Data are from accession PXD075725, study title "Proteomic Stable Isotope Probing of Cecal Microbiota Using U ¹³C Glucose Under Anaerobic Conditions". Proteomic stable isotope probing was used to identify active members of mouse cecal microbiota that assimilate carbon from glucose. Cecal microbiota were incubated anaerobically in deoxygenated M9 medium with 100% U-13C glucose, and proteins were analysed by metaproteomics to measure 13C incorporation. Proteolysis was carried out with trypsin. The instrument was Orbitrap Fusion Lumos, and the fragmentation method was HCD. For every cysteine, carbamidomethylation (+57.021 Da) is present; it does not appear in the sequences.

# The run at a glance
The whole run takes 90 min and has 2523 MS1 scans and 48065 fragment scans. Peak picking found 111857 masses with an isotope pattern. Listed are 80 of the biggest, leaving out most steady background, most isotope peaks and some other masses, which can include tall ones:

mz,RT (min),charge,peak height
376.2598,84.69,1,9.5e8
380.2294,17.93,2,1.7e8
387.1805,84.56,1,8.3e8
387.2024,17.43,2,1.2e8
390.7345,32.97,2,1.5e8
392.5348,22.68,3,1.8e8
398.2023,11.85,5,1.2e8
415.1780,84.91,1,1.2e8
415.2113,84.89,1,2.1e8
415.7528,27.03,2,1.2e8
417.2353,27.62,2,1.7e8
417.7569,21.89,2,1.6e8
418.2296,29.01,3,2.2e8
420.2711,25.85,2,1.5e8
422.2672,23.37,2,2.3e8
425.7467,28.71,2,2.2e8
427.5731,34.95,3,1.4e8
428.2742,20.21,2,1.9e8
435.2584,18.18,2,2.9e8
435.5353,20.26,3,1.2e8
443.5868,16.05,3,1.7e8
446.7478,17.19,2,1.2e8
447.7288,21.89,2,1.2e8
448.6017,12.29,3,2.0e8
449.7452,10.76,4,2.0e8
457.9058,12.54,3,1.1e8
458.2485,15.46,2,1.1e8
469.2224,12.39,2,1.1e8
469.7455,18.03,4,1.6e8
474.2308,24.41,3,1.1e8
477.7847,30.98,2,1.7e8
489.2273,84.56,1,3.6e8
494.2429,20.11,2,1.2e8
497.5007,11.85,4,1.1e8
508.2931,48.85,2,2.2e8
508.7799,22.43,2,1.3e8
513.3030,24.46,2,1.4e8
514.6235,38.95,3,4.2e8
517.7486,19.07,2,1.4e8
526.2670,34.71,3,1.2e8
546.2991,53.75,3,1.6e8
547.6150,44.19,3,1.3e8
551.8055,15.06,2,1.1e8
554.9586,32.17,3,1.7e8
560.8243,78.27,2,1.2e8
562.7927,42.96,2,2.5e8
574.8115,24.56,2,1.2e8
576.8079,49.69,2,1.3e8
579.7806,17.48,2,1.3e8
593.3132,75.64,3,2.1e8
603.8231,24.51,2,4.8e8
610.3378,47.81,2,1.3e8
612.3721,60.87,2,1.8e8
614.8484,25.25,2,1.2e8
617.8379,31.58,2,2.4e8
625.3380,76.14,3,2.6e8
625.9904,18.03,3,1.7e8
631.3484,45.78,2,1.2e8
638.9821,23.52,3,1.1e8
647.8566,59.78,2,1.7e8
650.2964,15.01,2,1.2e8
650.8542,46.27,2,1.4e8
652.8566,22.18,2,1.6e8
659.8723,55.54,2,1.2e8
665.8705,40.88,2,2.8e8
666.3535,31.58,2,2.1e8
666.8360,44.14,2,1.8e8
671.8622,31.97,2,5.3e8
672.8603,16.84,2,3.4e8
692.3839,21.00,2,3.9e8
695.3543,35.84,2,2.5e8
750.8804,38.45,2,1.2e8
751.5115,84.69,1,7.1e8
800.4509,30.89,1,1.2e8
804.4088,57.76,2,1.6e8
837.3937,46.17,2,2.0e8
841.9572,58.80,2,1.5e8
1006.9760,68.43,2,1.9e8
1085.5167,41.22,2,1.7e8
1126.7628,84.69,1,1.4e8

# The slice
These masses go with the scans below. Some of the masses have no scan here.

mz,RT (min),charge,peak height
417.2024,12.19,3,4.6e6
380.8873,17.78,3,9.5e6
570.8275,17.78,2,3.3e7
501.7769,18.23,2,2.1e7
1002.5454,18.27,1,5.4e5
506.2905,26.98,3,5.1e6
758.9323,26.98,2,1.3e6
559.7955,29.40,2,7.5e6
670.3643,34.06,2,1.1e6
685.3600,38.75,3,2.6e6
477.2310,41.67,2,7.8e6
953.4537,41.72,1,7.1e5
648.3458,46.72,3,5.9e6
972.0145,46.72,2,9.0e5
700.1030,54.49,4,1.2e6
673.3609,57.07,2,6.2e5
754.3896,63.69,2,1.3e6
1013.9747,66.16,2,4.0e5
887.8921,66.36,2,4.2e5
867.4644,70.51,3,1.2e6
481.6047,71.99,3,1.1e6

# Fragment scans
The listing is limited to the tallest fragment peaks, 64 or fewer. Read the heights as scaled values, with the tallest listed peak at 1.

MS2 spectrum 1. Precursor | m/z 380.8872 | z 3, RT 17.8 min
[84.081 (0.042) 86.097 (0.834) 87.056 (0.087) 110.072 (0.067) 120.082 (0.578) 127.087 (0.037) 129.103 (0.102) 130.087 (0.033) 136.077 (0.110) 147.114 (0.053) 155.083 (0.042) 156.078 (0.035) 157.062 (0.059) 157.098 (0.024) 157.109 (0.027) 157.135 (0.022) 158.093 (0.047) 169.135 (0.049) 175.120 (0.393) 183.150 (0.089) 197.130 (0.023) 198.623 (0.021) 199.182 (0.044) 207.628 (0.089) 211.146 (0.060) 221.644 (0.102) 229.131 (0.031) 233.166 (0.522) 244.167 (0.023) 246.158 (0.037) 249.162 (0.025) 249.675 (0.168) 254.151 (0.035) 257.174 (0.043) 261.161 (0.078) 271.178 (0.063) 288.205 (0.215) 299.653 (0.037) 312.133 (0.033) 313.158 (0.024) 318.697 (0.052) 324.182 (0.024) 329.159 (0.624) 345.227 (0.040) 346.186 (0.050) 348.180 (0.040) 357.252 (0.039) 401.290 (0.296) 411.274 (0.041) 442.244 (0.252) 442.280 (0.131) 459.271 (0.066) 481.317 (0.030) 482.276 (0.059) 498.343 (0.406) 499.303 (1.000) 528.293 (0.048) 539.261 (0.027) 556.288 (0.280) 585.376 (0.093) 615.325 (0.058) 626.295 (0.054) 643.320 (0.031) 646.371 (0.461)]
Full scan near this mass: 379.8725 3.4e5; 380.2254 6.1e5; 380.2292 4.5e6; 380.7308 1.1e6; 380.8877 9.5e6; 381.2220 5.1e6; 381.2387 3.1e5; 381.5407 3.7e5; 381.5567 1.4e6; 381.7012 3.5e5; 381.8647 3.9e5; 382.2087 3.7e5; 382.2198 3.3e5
Sequence: RGDINSPLLR
Assignment confidence: confident, 99%
Explained peaks: 175.120: y1 | 288.205: y2 | 401.290: y3 | 498.343: y4 | 249.675: y4++ | 585.376: y5 | 329.159: b3 | 442.244: b4 | 556.288: b5 | 643.320: b6 | 157.109: y1-H2O | 158.093: y1-NH3 | 271.178: y2-NH3 | 481.317: y4-NH3 | 312.133: b3-NH3 | 156.078: b3-H2O++ | 539.261: b5-NH3 | 626.295: b6-NH3 | 313.158: b6-H2O++ | 528.293: a5 | 615.325: a6 | 183.150: int PL-CO | 211.146: int PL | 86.097: Imm-L/I | 87.056: Imm-N

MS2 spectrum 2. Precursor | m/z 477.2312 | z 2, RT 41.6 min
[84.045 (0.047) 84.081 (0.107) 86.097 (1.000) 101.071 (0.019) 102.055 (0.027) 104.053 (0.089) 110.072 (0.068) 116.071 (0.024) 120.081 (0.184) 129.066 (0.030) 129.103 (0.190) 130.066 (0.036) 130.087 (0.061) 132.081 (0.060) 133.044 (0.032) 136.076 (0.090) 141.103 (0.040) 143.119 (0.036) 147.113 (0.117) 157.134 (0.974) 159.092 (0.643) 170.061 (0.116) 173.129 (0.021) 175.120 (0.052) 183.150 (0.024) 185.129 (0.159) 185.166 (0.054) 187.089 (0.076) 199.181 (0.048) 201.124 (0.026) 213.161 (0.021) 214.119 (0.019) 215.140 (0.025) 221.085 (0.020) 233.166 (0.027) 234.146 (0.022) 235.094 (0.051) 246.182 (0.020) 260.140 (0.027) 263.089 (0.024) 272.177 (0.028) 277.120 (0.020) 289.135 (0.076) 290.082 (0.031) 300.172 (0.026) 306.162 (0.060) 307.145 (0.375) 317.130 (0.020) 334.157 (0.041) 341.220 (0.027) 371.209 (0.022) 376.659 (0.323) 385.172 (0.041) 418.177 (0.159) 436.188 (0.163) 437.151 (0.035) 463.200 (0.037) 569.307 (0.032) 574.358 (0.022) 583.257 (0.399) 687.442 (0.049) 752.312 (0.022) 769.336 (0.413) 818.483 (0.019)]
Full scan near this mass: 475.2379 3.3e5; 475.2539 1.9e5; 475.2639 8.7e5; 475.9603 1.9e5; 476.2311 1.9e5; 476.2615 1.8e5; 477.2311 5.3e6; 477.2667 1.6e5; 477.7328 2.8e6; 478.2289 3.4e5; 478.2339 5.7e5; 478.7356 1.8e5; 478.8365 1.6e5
Sequence: ALWFECK
Assignment confidence: confident, 99%
Explained peaks: 147.113: y1 | 307.145: y2 | 436.188: y3 | 583.257: y4 | 769.336: y5 | 385.172: y5++ | 185.129: b2 | 371.209: b3 | 129.103: y1-H2O | 130.087: y1-NH3 | 289.135: y2-H2O | 418.177: y3-H2O | 752.312: y5-NH3 | 376.659: y5-NH3++ | 157.134: a2 | 272.177: int LW-CO | 277.120: int FE | 290.082: int EC | 300.172: int LW | 306.162: int WF-CO | 334.157: int WF | 437.151: int FEC | 463.200: int WFE | 84.045: Imm-E-H2O | 84.081: Imm-K-NH3 | 86.097: Imm-L/I | 102.055: Imm-E | 120.081: Imm-F | 133.044: Imm-C(cam) | 159.092: Imm-W

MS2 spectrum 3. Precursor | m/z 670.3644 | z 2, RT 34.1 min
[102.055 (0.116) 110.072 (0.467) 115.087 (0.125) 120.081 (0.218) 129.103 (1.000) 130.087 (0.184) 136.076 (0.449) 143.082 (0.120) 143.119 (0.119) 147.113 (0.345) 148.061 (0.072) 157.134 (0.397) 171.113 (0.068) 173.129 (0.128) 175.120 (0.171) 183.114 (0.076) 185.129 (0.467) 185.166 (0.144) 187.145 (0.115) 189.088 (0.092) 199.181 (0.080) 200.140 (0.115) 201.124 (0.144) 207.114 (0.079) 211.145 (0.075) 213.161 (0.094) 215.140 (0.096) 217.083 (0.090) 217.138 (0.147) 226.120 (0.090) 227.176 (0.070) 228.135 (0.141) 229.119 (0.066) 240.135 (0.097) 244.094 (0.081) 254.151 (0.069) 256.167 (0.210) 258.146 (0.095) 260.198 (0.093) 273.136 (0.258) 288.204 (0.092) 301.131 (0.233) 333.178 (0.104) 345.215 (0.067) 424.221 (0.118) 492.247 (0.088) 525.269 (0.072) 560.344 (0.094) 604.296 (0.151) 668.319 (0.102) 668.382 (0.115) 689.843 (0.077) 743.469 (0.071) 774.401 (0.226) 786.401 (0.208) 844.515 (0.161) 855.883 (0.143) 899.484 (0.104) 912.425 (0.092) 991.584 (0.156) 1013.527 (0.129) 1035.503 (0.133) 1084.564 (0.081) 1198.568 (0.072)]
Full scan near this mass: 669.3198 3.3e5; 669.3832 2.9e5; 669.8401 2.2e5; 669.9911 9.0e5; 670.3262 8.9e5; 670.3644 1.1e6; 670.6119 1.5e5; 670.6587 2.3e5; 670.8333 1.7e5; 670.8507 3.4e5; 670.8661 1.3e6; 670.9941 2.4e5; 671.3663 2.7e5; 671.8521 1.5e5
Sequence: LAAANLDPQLADK
Assignment confidence: confident, 99%
Explained peaks: 147.113: y1 | 333.178: y3 | 786.401: y7 | 899.484: y8 | 1013.527: y9 | 1084.564: y10 | 185.129: b2 | 256.167: b3 | 129.103: y1-H2O | 130.087: y1-NH3 | 424.221: b5-NH3 | 157.134: a2 | 525.269: int PQLAD

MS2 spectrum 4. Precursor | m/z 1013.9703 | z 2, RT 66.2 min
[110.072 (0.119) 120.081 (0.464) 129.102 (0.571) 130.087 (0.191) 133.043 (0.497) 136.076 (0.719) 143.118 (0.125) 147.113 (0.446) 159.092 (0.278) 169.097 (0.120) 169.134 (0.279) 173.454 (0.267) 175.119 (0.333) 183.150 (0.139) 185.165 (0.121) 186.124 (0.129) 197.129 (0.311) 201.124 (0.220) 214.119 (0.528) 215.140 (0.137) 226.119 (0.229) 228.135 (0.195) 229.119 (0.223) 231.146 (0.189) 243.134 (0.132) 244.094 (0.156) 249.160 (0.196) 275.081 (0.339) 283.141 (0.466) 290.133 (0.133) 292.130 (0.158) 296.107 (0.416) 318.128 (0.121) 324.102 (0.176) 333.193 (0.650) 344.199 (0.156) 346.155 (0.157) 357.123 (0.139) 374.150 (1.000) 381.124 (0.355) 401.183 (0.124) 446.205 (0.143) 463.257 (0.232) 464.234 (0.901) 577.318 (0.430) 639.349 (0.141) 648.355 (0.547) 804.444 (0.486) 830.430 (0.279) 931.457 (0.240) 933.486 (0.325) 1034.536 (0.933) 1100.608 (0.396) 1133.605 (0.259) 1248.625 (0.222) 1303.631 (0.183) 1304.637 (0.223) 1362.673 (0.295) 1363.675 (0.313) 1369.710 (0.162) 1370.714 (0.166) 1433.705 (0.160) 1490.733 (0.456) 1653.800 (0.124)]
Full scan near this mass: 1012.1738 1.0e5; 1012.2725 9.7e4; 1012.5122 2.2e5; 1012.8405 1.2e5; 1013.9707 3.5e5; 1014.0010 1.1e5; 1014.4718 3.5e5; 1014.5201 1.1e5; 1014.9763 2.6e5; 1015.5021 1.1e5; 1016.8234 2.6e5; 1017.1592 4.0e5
Sequence: VNCYGANDVTEGVAIMWK
Assignment confidence: confident, 99%
Explained peaks: 147.113: y1 | 333.193: y2 | 464.234: y3 | 577.318: y4 | 648.355: y5 | 804.444: y7 | 933.486: y8 | 1034.536: y9 | 1133.605: y10 | 1248.625: y11 | 1362.673: y12 | 1433.705: y13 | 1490.733: y14 | 1653.800: y15 | 214.119: b2 | 374.150: b3 | 129.102: y1-H2O | 130.087: y1-NH3 | 357.123: b3-NH3 | 186.124: a2 | 346.155: a3 | 201.124: int VT | 228.135: int GVA | 275.081: int NC | 290.133: int MW-CO | 292.130: int YGA | 296.107: int CY-CO | 318.128: int MW | 324.102: int CY | 381.124: int CYG | 133.043: Imm-C(cam) | 136.076: Imm-Y | 159.092: Imm-W | 1363.675: y12 iso1

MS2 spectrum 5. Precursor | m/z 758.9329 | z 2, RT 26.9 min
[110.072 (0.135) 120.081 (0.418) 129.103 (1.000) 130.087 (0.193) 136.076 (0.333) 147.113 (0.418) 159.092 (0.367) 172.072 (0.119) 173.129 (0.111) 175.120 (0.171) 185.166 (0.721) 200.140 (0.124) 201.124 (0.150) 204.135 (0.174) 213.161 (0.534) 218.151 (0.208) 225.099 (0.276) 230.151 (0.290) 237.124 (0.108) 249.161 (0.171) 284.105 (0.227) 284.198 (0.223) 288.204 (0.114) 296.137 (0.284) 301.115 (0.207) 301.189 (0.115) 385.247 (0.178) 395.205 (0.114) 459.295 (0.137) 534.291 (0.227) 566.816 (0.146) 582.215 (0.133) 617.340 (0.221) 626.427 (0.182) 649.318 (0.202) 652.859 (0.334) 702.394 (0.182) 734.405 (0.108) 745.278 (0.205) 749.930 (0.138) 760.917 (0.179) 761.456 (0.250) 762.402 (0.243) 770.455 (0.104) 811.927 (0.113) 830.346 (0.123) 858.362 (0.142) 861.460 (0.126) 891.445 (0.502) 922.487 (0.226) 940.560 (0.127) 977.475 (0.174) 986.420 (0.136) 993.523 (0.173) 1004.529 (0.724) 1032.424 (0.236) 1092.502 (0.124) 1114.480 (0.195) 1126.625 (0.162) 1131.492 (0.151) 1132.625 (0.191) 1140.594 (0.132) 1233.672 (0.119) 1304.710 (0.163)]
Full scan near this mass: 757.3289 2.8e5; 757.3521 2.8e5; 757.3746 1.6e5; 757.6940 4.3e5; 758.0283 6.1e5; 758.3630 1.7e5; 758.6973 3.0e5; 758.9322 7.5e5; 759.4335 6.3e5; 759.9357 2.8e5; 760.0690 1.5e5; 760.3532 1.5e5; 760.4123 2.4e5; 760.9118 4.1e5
Sequence: IVATKLELDASSAAK
Assignment confidence: confident, 99%
Explained peaks: 147.113: y1 | 218.151: y2 | 534.291: y6 | 649.318: y7 | 762.402: y8 | 891.445: y9 | 1004.529: y10 | 1132.625: y11 | 566.816: y11++ | 1233.672: y12 | 617.340: y12++ | 1304.710: y13 | 652.859: y13++ | 702.394: y14++ | 213.161: b2 | 284.198: b3 | 385.247: b4 | 626.427: b6 | 129.103: y1-H2O | 130.087: y1-NH3 | 200.140: y2-H2O | 201.124: y2-NH3 | 185.166: a2 | 749.930: parent-H2O++ | 230.151: int TK | 301.189: int ATK

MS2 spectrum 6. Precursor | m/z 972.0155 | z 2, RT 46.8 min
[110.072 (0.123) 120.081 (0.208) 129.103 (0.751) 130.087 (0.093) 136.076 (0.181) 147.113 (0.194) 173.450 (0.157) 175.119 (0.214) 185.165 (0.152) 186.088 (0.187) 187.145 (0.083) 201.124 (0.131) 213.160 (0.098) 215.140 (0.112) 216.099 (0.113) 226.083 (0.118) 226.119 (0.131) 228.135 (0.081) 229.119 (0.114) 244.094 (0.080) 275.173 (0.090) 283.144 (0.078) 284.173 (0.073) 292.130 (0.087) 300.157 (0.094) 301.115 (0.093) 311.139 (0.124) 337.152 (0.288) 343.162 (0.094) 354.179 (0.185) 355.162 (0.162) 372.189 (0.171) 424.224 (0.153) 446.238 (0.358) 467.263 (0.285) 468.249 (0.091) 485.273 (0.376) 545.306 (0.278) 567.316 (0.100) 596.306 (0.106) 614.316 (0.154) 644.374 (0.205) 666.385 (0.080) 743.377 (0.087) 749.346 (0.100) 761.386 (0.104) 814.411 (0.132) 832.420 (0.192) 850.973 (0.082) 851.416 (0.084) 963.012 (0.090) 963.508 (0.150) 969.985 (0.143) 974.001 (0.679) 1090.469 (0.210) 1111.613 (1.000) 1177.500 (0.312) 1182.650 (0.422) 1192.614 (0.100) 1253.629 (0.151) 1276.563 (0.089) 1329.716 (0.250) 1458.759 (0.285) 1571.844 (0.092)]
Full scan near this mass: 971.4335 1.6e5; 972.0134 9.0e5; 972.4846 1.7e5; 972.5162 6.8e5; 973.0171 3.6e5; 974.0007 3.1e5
Sequence: ENKIEFAPEQIVVGNGAK
Assignment confidence: confident, 99%
Explained peaks: 147.113: y1 | 275.173: y3 | 446.238: y5 | 545.306: y6 | 644.374: y7 | 1111.613: y11 | 1182.650: y12 | 1329.716: y13 | 1458.759: y14 | 1571.844: y15 | 244.094: b2 | 372.189: b3 | 485.273: b4 | 614.316: b5 | 761.386: b6 | 832.420: b7 | 129.103: y1-H2O | 130.087: y1-NH3 | 201.124: y2-NH3 | 226.083: b2-H2O | 354.179: b3-H2O | 355.162: b3-NH3 | 467.263: b4-H2O | 468.249: b4-NH3 | 596.306: b5-H2O | 743.377: b6-H2O | 814.411: b7-H2O | 216.099: a2 | 963.012: parent-H2O++ | 963.508: parent-NH3++ | 185.165: int IV-CO | 213.160: int IV | 567.316: int PEQIV | 666.385: int PEQIVV | 120.081: Imm-F

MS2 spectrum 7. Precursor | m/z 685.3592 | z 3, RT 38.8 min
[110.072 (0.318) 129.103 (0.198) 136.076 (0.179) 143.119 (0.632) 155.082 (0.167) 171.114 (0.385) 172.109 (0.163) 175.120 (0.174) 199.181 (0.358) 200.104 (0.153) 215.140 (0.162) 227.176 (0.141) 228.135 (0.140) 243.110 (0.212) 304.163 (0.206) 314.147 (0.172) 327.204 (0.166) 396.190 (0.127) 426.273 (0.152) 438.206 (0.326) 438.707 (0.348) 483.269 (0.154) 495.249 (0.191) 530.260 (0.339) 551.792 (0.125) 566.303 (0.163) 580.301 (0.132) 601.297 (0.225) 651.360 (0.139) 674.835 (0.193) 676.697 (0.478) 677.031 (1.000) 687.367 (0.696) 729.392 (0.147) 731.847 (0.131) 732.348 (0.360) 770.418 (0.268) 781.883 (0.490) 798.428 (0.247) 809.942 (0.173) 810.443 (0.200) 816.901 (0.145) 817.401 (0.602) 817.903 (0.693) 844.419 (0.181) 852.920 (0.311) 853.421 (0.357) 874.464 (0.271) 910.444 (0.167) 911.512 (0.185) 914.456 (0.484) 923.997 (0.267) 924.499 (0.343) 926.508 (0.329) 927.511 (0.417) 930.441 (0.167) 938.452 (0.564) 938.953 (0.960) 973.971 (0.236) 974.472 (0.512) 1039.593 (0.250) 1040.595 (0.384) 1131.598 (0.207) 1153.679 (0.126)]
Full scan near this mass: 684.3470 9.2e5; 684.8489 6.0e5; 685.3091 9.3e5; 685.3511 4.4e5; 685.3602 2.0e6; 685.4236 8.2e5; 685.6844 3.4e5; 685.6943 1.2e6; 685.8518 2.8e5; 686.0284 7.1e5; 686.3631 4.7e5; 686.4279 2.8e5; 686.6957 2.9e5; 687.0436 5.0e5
Sequence: unassigned

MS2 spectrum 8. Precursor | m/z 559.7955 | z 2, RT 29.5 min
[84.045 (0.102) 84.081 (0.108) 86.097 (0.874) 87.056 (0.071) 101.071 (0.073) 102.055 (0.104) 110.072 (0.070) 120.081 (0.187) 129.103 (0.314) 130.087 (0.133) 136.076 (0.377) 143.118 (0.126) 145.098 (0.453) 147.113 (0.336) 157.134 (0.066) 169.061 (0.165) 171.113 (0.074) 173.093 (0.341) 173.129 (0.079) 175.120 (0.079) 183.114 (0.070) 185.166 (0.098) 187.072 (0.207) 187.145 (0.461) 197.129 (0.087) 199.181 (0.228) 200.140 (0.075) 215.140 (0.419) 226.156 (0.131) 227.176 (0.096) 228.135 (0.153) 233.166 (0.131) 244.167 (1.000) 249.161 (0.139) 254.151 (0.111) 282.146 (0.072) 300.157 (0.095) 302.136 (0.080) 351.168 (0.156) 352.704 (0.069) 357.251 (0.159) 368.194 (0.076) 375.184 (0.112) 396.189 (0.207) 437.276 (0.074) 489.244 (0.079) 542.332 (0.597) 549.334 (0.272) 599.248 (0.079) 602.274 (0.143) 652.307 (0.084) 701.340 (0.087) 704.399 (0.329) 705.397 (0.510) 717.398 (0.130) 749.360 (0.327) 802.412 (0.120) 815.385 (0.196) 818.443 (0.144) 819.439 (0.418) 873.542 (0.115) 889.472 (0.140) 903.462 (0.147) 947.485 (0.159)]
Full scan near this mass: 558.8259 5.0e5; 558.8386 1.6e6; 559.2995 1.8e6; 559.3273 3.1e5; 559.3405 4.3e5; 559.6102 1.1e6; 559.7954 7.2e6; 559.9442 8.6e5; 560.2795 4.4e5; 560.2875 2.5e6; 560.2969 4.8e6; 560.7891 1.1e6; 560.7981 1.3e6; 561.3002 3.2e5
Sequence: EGLNYGQLPK
Assignment confidence: confident, 99%
Explained peaks: 147.113: y1 | 244.167: y2 | 357.251: y3 | 542.332: y5 | 705.397: y6 | 819.439: y7 | 187.072: b2 | 300.157: b3 | 129.103: y1-H2O | 130.087: y1-NH3 | 226.156: y2-H2O | 802.412: y7-NH3 | 169.061: b2-H2O | 282.146: b3-H2O | 396.189: b4-H2O | 102.055: a1 | 143.118: int GL-CO | 171.113: int GL | 200.140: int LN-CO | 228.135: int LN | 84.045: Imm-E-H2O | 84.081: Imm-K-NH3 | 86.097: Imm-L/I | 87.056: Imm-N | 101.071: Imm-Q | 136.076: Imm-Y
Probably co-isolated: TAENPAEFIK, 2+, precursor 560.29. Ions: 173.093: b2 | 302.136: b3 | 704.399: y6 | 818.443: y7 | 947.485: y8

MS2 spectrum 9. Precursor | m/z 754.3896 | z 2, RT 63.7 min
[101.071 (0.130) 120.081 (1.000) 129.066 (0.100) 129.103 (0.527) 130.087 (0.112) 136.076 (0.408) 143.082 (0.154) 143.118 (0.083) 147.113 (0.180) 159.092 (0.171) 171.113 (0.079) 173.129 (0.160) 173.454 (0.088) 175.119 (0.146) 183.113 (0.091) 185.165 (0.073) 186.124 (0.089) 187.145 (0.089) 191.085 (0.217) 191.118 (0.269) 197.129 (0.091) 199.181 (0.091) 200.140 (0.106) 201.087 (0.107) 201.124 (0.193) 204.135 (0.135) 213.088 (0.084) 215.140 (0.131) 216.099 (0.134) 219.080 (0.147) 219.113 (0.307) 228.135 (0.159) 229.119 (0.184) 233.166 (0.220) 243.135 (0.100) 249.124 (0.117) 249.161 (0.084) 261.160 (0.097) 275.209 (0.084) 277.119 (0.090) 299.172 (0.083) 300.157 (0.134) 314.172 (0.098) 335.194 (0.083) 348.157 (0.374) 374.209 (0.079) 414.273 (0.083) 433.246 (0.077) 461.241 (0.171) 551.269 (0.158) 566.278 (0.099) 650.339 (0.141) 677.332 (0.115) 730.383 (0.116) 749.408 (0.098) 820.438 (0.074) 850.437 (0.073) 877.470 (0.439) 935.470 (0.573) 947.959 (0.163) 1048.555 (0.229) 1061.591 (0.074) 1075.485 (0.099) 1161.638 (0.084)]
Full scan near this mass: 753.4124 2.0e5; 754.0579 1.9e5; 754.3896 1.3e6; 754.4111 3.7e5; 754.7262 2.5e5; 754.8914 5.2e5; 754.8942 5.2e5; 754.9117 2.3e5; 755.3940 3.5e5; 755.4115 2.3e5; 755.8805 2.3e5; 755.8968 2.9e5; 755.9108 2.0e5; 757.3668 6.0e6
Sequence: unassigned
Seems to contain ions of: FAELLGEVVTDSTK, 2+, precursor 754.89. Ions: 147.113: y1 | 219.113: b2 | 335.194: y3 | 348.157: b3 | 461.241: b4 | 551.269: y5 | 650.339: y6 | 749.408: y7 | 935.470: y9 | 1048.555: y10 | 1161.638: y11

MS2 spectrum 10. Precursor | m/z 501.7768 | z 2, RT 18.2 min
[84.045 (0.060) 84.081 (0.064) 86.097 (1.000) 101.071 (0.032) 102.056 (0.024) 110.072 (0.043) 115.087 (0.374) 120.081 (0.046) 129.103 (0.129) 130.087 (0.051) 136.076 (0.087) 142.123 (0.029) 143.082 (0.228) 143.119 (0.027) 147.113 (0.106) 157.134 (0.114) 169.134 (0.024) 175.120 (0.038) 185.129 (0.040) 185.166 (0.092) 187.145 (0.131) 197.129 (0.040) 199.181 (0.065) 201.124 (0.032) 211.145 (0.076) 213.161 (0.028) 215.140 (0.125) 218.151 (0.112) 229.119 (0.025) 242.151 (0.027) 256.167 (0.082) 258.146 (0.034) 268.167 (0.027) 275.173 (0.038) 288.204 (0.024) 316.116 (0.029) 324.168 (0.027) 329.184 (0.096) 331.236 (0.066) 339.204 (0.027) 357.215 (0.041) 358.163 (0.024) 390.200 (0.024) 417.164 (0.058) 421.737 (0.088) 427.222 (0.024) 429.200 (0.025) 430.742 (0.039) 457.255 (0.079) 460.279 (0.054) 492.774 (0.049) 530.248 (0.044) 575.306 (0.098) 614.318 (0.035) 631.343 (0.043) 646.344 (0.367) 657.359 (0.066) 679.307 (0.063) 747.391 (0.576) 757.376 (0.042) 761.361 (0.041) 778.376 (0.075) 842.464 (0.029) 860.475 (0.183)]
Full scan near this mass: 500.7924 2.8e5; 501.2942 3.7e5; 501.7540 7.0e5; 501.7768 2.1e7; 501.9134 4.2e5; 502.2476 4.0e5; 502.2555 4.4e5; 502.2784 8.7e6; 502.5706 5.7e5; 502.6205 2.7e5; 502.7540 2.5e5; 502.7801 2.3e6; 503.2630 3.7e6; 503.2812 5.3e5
Sequence: AALTADEIAK
Assignment confidence: confident, 99%
Explained peaks: 147.113: y1 | 218.151: y2 | 331.236: y3 | 460.279: y4 | 575.306: y5 | 646.344: y6 | 747.391: y7 | 860.475: y8 | 430.742: y8++ | 143.082: b2 | 256.167: b3 | 357.215: b4 | 129.103: y1-H2O | 130.087: y1-NH3 | 201.124: y2-NH3 | 842.464: y8-H2O | 421.737: y8-H2O++ | 457.255: y9-H2O++ | 339.204: b4-H2O | 115.087: a2 | 492.774: parent-H2O++ | 157.134: int AL-CO | 185.129: int AL | 187.145: int LT-CO | 197.129: int LT-H2O | 215.140: int LT | 316.116: int ADE | 358.163: int DEI | 417.164: int TADE | 429.200: int ADEI | 84.045: Imm-E-H2O | 84.081: Imm-K-NH3 | 86.097: Imm-L/I | 102.056: Imm-E

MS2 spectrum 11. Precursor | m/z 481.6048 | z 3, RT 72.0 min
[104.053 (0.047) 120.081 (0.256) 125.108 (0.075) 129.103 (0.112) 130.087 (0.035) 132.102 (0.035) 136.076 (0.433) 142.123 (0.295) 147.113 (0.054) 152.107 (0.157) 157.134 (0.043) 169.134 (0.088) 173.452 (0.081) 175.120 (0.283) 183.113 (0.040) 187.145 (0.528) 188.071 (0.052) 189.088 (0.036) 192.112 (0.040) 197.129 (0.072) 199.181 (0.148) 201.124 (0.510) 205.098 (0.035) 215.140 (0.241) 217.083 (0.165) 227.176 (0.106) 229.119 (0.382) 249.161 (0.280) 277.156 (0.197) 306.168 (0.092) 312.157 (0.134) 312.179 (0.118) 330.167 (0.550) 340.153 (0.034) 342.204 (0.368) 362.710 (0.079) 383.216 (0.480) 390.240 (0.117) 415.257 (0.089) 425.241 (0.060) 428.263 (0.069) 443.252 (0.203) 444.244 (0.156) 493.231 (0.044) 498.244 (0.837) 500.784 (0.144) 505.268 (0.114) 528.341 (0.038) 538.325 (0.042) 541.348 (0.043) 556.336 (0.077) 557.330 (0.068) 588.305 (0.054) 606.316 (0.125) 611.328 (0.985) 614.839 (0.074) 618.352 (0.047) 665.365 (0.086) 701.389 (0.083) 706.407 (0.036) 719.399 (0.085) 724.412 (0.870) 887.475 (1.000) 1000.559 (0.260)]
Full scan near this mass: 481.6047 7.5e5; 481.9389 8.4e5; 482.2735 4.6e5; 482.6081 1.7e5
Sequence: LTDLLYLLDAHR
Assignment confidence: confident, 99%
Explained peaks: 175.120: y1 | 312.179: y2 | 383.216: y3 | 192.112: y3++ | 498.244: y4 | 611.328: y5 | 306.168: y5++ | 724.412: y6 | 362.710: y6++ | 887.475: y7 | 444.244: y7++ | 1000.559: y8 | 500.784: y8++ | 557.330: y9++ | 614.839: y10++ | 665.365: y11++ | 215.140: b2 | 330.167: b3 | 443.252: b4 | 556.336: b5 | 719.399: b6 | 706.407: y6-H2O | 197.129: b2-H2O | 312.157: b3-H2O | 425.241: b4-H2O | 538.325: b5-H2O | 701.389: b6-H2O | 187.145: a2 | 415.257: a4 | 528.341: a5 | 189.088: int TD-CO | 199.181: int LL-CO | 201.124: int DL-CO | 217.083: int TD | 227.176: int LL | 229.119: int DL | 249.161: int LY-CO | 277.156: int LY | 342.204: int DLL | 390.240: int LLY | 505.268: int DLLY | 136.076: Imm-Y

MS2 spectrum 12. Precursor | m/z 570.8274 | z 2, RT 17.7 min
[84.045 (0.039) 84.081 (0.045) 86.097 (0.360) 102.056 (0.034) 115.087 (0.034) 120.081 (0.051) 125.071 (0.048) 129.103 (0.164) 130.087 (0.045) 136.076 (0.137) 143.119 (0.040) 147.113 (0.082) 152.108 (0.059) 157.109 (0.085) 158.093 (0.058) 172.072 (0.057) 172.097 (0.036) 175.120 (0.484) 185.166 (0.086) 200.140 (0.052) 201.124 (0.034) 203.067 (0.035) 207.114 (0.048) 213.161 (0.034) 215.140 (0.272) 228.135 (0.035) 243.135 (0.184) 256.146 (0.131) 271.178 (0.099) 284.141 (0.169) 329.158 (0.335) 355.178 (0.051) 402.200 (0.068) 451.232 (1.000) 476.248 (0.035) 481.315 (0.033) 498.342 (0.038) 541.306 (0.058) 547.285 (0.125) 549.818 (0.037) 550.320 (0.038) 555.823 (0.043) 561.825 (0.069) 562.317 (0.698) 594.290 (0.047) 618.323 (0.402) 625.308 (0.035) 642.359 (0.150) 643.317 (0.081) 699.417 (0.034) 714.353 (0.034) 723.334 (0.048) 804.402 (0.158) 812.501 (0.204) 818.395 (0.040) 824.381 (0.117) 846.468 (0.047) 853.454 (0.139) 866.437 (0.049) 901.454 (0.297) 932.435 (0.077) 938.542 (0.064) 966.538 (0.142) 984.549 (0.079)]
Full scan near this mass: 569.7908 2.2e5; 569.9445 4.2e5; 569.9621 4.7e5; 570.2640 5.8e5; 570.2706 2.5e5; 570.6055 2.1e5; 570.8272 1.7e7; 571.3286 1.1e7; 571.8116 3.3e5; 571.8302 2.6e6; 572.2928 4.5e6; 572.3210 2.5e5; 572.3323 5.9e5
The same neutral mass as scan 1, in a different charge state and at about the same time. Recurring here: that scan's b3, b6, y1 and y4.
Sequence: RGDINSPLLR
Assignment confidence: confident, 99%
Explained peaks: 175.120: y1 | 498.342: y4 | 699.417: y6 | 812.501: y7 | 984.549: y9 | 329.158: b3 | 643.317: b6 | 853.454: b8 | 966.538: b9 | 157.109: y1-H2O | 158.093: y1-NH3 | 271.178: y2-NH3 | 481.315: y4-NH3 | 625.308: b6-H2O | 938.542: a9 | 561.825: parent-H2O++ | 562.317: parent-NH3++ | 86.097: Imm-L/I

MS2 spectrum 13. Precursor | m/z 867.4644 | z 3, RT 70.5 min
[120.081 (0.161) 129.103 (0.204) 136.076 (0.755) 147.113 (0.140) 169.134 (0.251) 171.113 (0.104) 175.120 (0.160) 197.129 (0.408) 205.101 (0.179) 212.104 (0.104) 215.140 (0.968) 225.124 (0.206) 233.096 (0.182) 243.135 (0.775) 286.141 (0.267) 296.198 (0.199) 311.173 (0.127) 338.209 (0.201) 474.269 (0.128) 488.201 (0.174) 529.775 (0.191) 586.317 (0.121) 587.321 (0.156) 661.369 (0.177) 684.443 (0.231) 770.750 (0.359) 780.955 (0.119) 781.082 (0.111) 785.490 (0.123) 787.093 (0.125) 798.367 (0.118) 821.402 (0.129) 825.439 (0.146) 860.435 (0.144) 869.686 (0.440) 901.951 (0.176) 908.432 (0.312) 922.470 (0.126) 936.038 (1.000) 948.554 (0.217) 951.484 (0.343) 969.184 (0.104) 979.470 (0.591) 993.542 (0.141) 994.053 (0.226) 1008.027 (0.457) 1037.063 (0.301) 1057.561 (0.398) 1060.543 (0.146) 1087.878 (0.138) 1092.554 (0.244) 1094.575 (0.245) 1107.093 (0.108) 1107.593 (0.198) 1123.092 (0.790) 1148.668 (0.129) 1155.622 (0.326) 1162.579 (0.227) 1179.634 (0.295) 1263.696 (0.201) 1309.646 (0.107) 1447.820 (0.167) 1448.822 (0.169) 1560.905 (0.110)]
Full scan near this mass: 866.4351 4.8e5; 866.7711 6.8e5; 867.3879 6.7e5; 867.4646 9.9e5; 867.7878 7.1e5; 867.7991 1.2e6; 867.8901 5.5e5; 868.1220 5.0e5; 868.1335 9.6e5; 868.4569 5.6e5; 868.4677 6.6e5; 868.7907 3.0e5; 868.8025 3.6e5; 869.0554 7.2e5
Sequence: ELLGDSDPNVIAIDSIYTPVKNVK
Assignment confidence: confident, 99%
Explained peaks: 147.113: y1 | 684.443: y6 | 785.490: y7 | 948.554: y8 | 1148.668: y10 | 1263.696: y11 | 1447.820: y13 | 1560.905: y14 | 780.955: y14++ | 936.038: y17++ | 1037.063: y19++ | 1094.575: y20++ | 1123.092: y21++ | 1179.634: y22++ | 243.135: b2 | 129.103: y1-H2O | 225.124: b2-H2O | 338.209: b3-H2O | 215.140: a2 | 169.134: int PV-CO | 171.113: int LG | 197.129: int PV | 212.104: int PN | 286.141: int LGD | 311.173: int PNV | 136.076: Imm-Y | 1448.822: y13 iso1

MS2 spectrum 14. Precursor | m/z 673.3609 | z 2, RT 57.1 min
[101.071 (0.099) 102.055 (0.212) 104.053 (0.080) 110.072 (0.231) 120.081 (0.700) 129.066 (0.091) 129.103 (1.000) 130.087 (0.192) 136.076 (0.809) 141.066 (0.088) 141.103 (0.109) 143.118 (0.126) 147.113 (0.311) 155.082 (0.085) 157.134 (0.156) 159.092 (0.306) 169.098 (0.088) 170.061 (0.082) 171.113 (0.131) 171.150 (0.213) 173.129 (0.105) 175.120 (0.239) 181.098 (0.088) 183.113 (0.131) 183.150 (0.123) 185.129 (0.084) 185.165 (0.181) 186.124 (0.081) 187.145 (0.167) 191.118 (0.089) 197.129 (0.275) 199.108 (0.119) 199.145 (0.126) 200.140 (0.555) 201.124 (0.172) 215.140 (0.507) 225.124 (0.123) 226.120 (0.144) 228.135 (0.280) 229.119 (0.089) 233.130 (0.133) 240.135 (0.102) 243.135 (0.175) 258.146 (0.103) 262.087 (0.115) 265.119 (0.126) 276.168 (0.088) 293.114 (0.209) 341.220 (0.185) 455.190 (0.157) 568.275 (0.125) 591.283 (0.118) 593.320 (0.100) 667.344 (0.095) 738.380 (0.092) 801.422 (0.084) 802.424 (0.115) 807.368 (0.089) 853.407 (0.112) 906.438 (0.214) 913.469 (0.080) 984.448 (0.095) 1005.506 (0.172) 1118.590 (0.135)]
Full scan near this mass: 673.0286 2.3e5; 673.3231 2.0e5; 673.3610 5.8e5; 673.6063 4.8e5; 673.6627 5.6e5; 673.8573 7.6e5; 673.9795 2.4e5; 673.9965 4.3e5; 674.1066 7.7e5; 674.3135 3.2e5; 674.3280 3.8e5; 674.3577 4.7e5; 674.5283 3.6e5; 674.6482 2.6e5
Sequence: NILVVDDSALMR
Assignment confidence: fairly confident, 85%
Explained peaks: 175.120: y1 | 807.368: y7 | 906.438: y8 | 1005.506: y9 | 1118.590: y10 | 228.135: b2 | 341.220: b3 | 200.140: a2 | 104.053: Imm-M

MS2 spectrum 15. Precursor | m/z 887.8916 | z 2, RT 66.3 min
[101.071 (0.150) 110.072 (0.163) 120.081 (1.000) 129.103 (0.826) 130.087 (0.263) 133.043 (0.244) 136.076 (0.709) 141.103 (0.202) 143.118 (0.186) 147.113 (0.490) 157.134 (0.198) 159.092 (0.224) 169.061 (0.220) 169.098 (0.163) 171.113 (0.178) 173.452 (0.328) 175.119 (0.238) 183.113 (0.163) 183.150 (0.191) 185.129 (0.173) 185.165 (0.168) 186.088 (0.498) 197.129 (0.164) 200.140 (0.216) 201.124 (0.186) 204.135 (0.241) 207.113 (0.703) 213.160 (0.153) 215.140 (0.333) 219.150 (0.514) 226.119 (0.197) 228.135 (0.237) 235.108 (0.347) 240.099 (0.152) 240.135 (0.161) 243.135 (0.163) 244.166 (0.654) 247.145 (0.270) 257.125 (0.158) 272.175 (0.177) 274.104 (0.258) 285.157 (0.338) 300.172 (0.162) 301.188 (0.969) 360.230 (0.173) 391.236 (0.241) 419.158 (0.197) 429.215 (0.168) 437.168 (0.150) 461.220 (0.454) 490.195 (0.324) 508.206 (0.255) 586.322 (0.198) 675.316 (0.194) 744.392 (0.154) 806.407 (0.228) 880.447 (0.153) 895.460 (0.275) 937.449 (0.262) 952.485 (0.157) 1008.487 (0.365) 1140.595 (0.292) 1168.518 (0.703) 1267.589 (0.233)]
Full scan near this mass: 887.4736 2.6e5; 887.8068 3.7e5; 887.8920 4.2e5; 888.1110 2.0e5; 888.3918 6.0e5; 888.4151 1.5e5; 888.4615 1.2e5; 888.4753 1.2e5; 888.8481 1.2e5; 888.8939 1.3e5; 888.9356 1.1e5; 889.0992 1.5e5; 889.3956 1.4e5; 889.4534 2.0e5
Sequence: SFSDAVCAMTNAEFPK
Assignment confidence: confident, 99%
Explained peaks: 147.113: y1 | 244.166: y2 | 391.236: y3 | 806.407: y7 | 937.449: y8 | 1008.487: y9 | 1168.518: y10 | 1267.589: y11 | 235.108: b2 | 437.168: b4 | 508.206: b5 | 129.103: y1-H2O | 130.087: y1-NH3 | 419.158: b4-H2O | 490.195: b5-H2O | 207.113: a2 | 274.104: int SDA | 120.081: Imm-F | 133.043: Imm-C(cam)

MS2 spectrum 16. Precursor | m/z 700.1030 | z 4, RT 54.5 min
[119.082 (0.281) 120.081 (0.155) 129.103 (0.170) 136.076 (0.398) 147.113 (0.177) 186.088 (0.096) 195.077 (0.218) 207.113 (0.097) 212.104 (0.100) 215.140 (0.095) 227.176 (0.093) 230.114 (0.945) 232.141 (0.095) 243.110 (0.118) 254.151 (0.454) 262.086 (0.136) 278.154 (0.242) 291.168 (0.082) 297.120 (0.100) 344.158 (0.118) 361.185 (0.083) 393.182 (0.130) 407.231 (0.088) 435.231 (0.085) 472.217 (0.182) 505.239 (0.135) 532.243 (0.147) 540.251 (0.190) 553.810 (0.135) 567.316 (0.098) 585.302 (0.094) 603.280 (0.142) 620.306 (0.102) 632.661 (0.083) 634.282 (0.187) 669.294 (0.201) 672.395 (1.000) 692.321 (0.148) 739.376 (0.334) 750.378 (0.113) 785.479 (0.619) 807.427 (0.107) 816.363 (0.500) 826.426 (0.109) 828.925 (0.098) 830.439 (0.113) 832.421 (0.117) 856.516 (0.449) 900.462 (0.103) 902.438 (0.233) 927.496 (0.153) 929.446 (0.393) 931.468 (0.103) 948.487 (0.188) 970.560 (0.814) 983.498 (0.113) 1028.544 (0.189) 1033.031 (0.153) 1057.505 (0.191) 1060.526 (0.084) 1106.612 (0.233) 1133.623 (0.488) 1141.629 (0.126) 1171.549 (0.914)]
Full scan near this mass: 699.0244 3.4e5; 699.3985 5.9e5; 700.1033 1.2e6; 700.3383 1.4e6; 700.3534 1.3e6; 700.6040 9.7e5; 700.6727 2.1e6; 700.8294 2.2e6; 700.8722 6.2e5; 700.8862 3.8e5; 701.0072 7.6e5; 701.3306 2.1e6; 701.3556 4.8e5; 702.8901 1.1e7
Sequence: ARPEIGDYPFTTIHPNVGVVETGDGR
Assignment confidence: fairly confident, 90%
Explained peaks: 232.141: y2 | 505.239: y5 | 634.282: y6 | 832.421: y8 | 826.426: y16++ | 948.487: y18++ | 632.661: y18+++ | 739.376: b7 | 902.438: b8 | 983.498: b18++ | 1033.031: b19++ | 361.185: b7-H2O++ | 120.081: Imm-F | 136.076: Imm-Y
Probably co-isolated: TQNQLFEFDMK, 2+, precursor 700.83. Ions: 147.113: y1 | 230.114: b2 | 278.154: y2 | 344.158: b3 | 393.182: y3 | 472.217: b4 | 540.251: y4 | 585.302: b5 | 669.294: y5 | 816.363: y6 | 929.446: y7 | 1057.505: y8 | 1171.549: y9

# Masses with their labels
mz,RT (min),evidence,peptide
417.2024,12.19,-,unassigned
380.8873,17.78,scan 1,RGDINSPLLR
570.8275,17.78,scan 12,RGDINSPLLR
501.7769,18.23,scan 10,AALTADEIAK
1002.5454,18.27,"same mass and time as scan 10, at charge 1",AALTADEIAK
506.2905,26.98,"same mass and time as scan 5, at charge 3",IVATKLELDASSAAK
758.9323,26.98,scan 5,IVATKLELDASSAAK
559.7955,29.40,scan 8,EGLNYGQLPK
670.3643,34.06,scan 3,LAAANLDPQLADK
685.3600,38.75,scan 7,unassigned
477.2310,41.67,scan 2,ALWFECK
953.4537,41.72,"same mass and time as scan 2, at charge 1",ALWFECK
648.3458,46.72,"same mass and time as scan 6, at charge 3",ENKIEFAPEQIVVGNGAK
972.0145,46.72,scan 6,ENKIEFAPEQIVVGNGAK
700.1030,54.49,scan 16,ARPEIGDYPFTTIHPNVGVVETGDGR
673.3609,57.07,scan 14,NILVVDDSALMR
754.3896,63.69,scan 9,unassigned
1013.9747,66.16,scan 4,VNCYGANDVTEGVAIMWK
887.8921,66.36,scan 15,SFSDAVCAMTNAEFPK
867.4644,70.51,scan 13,ELLGDSDPNVIAIDSIYTPVKNVK
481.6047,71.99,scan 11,LTDLLYLLDAHR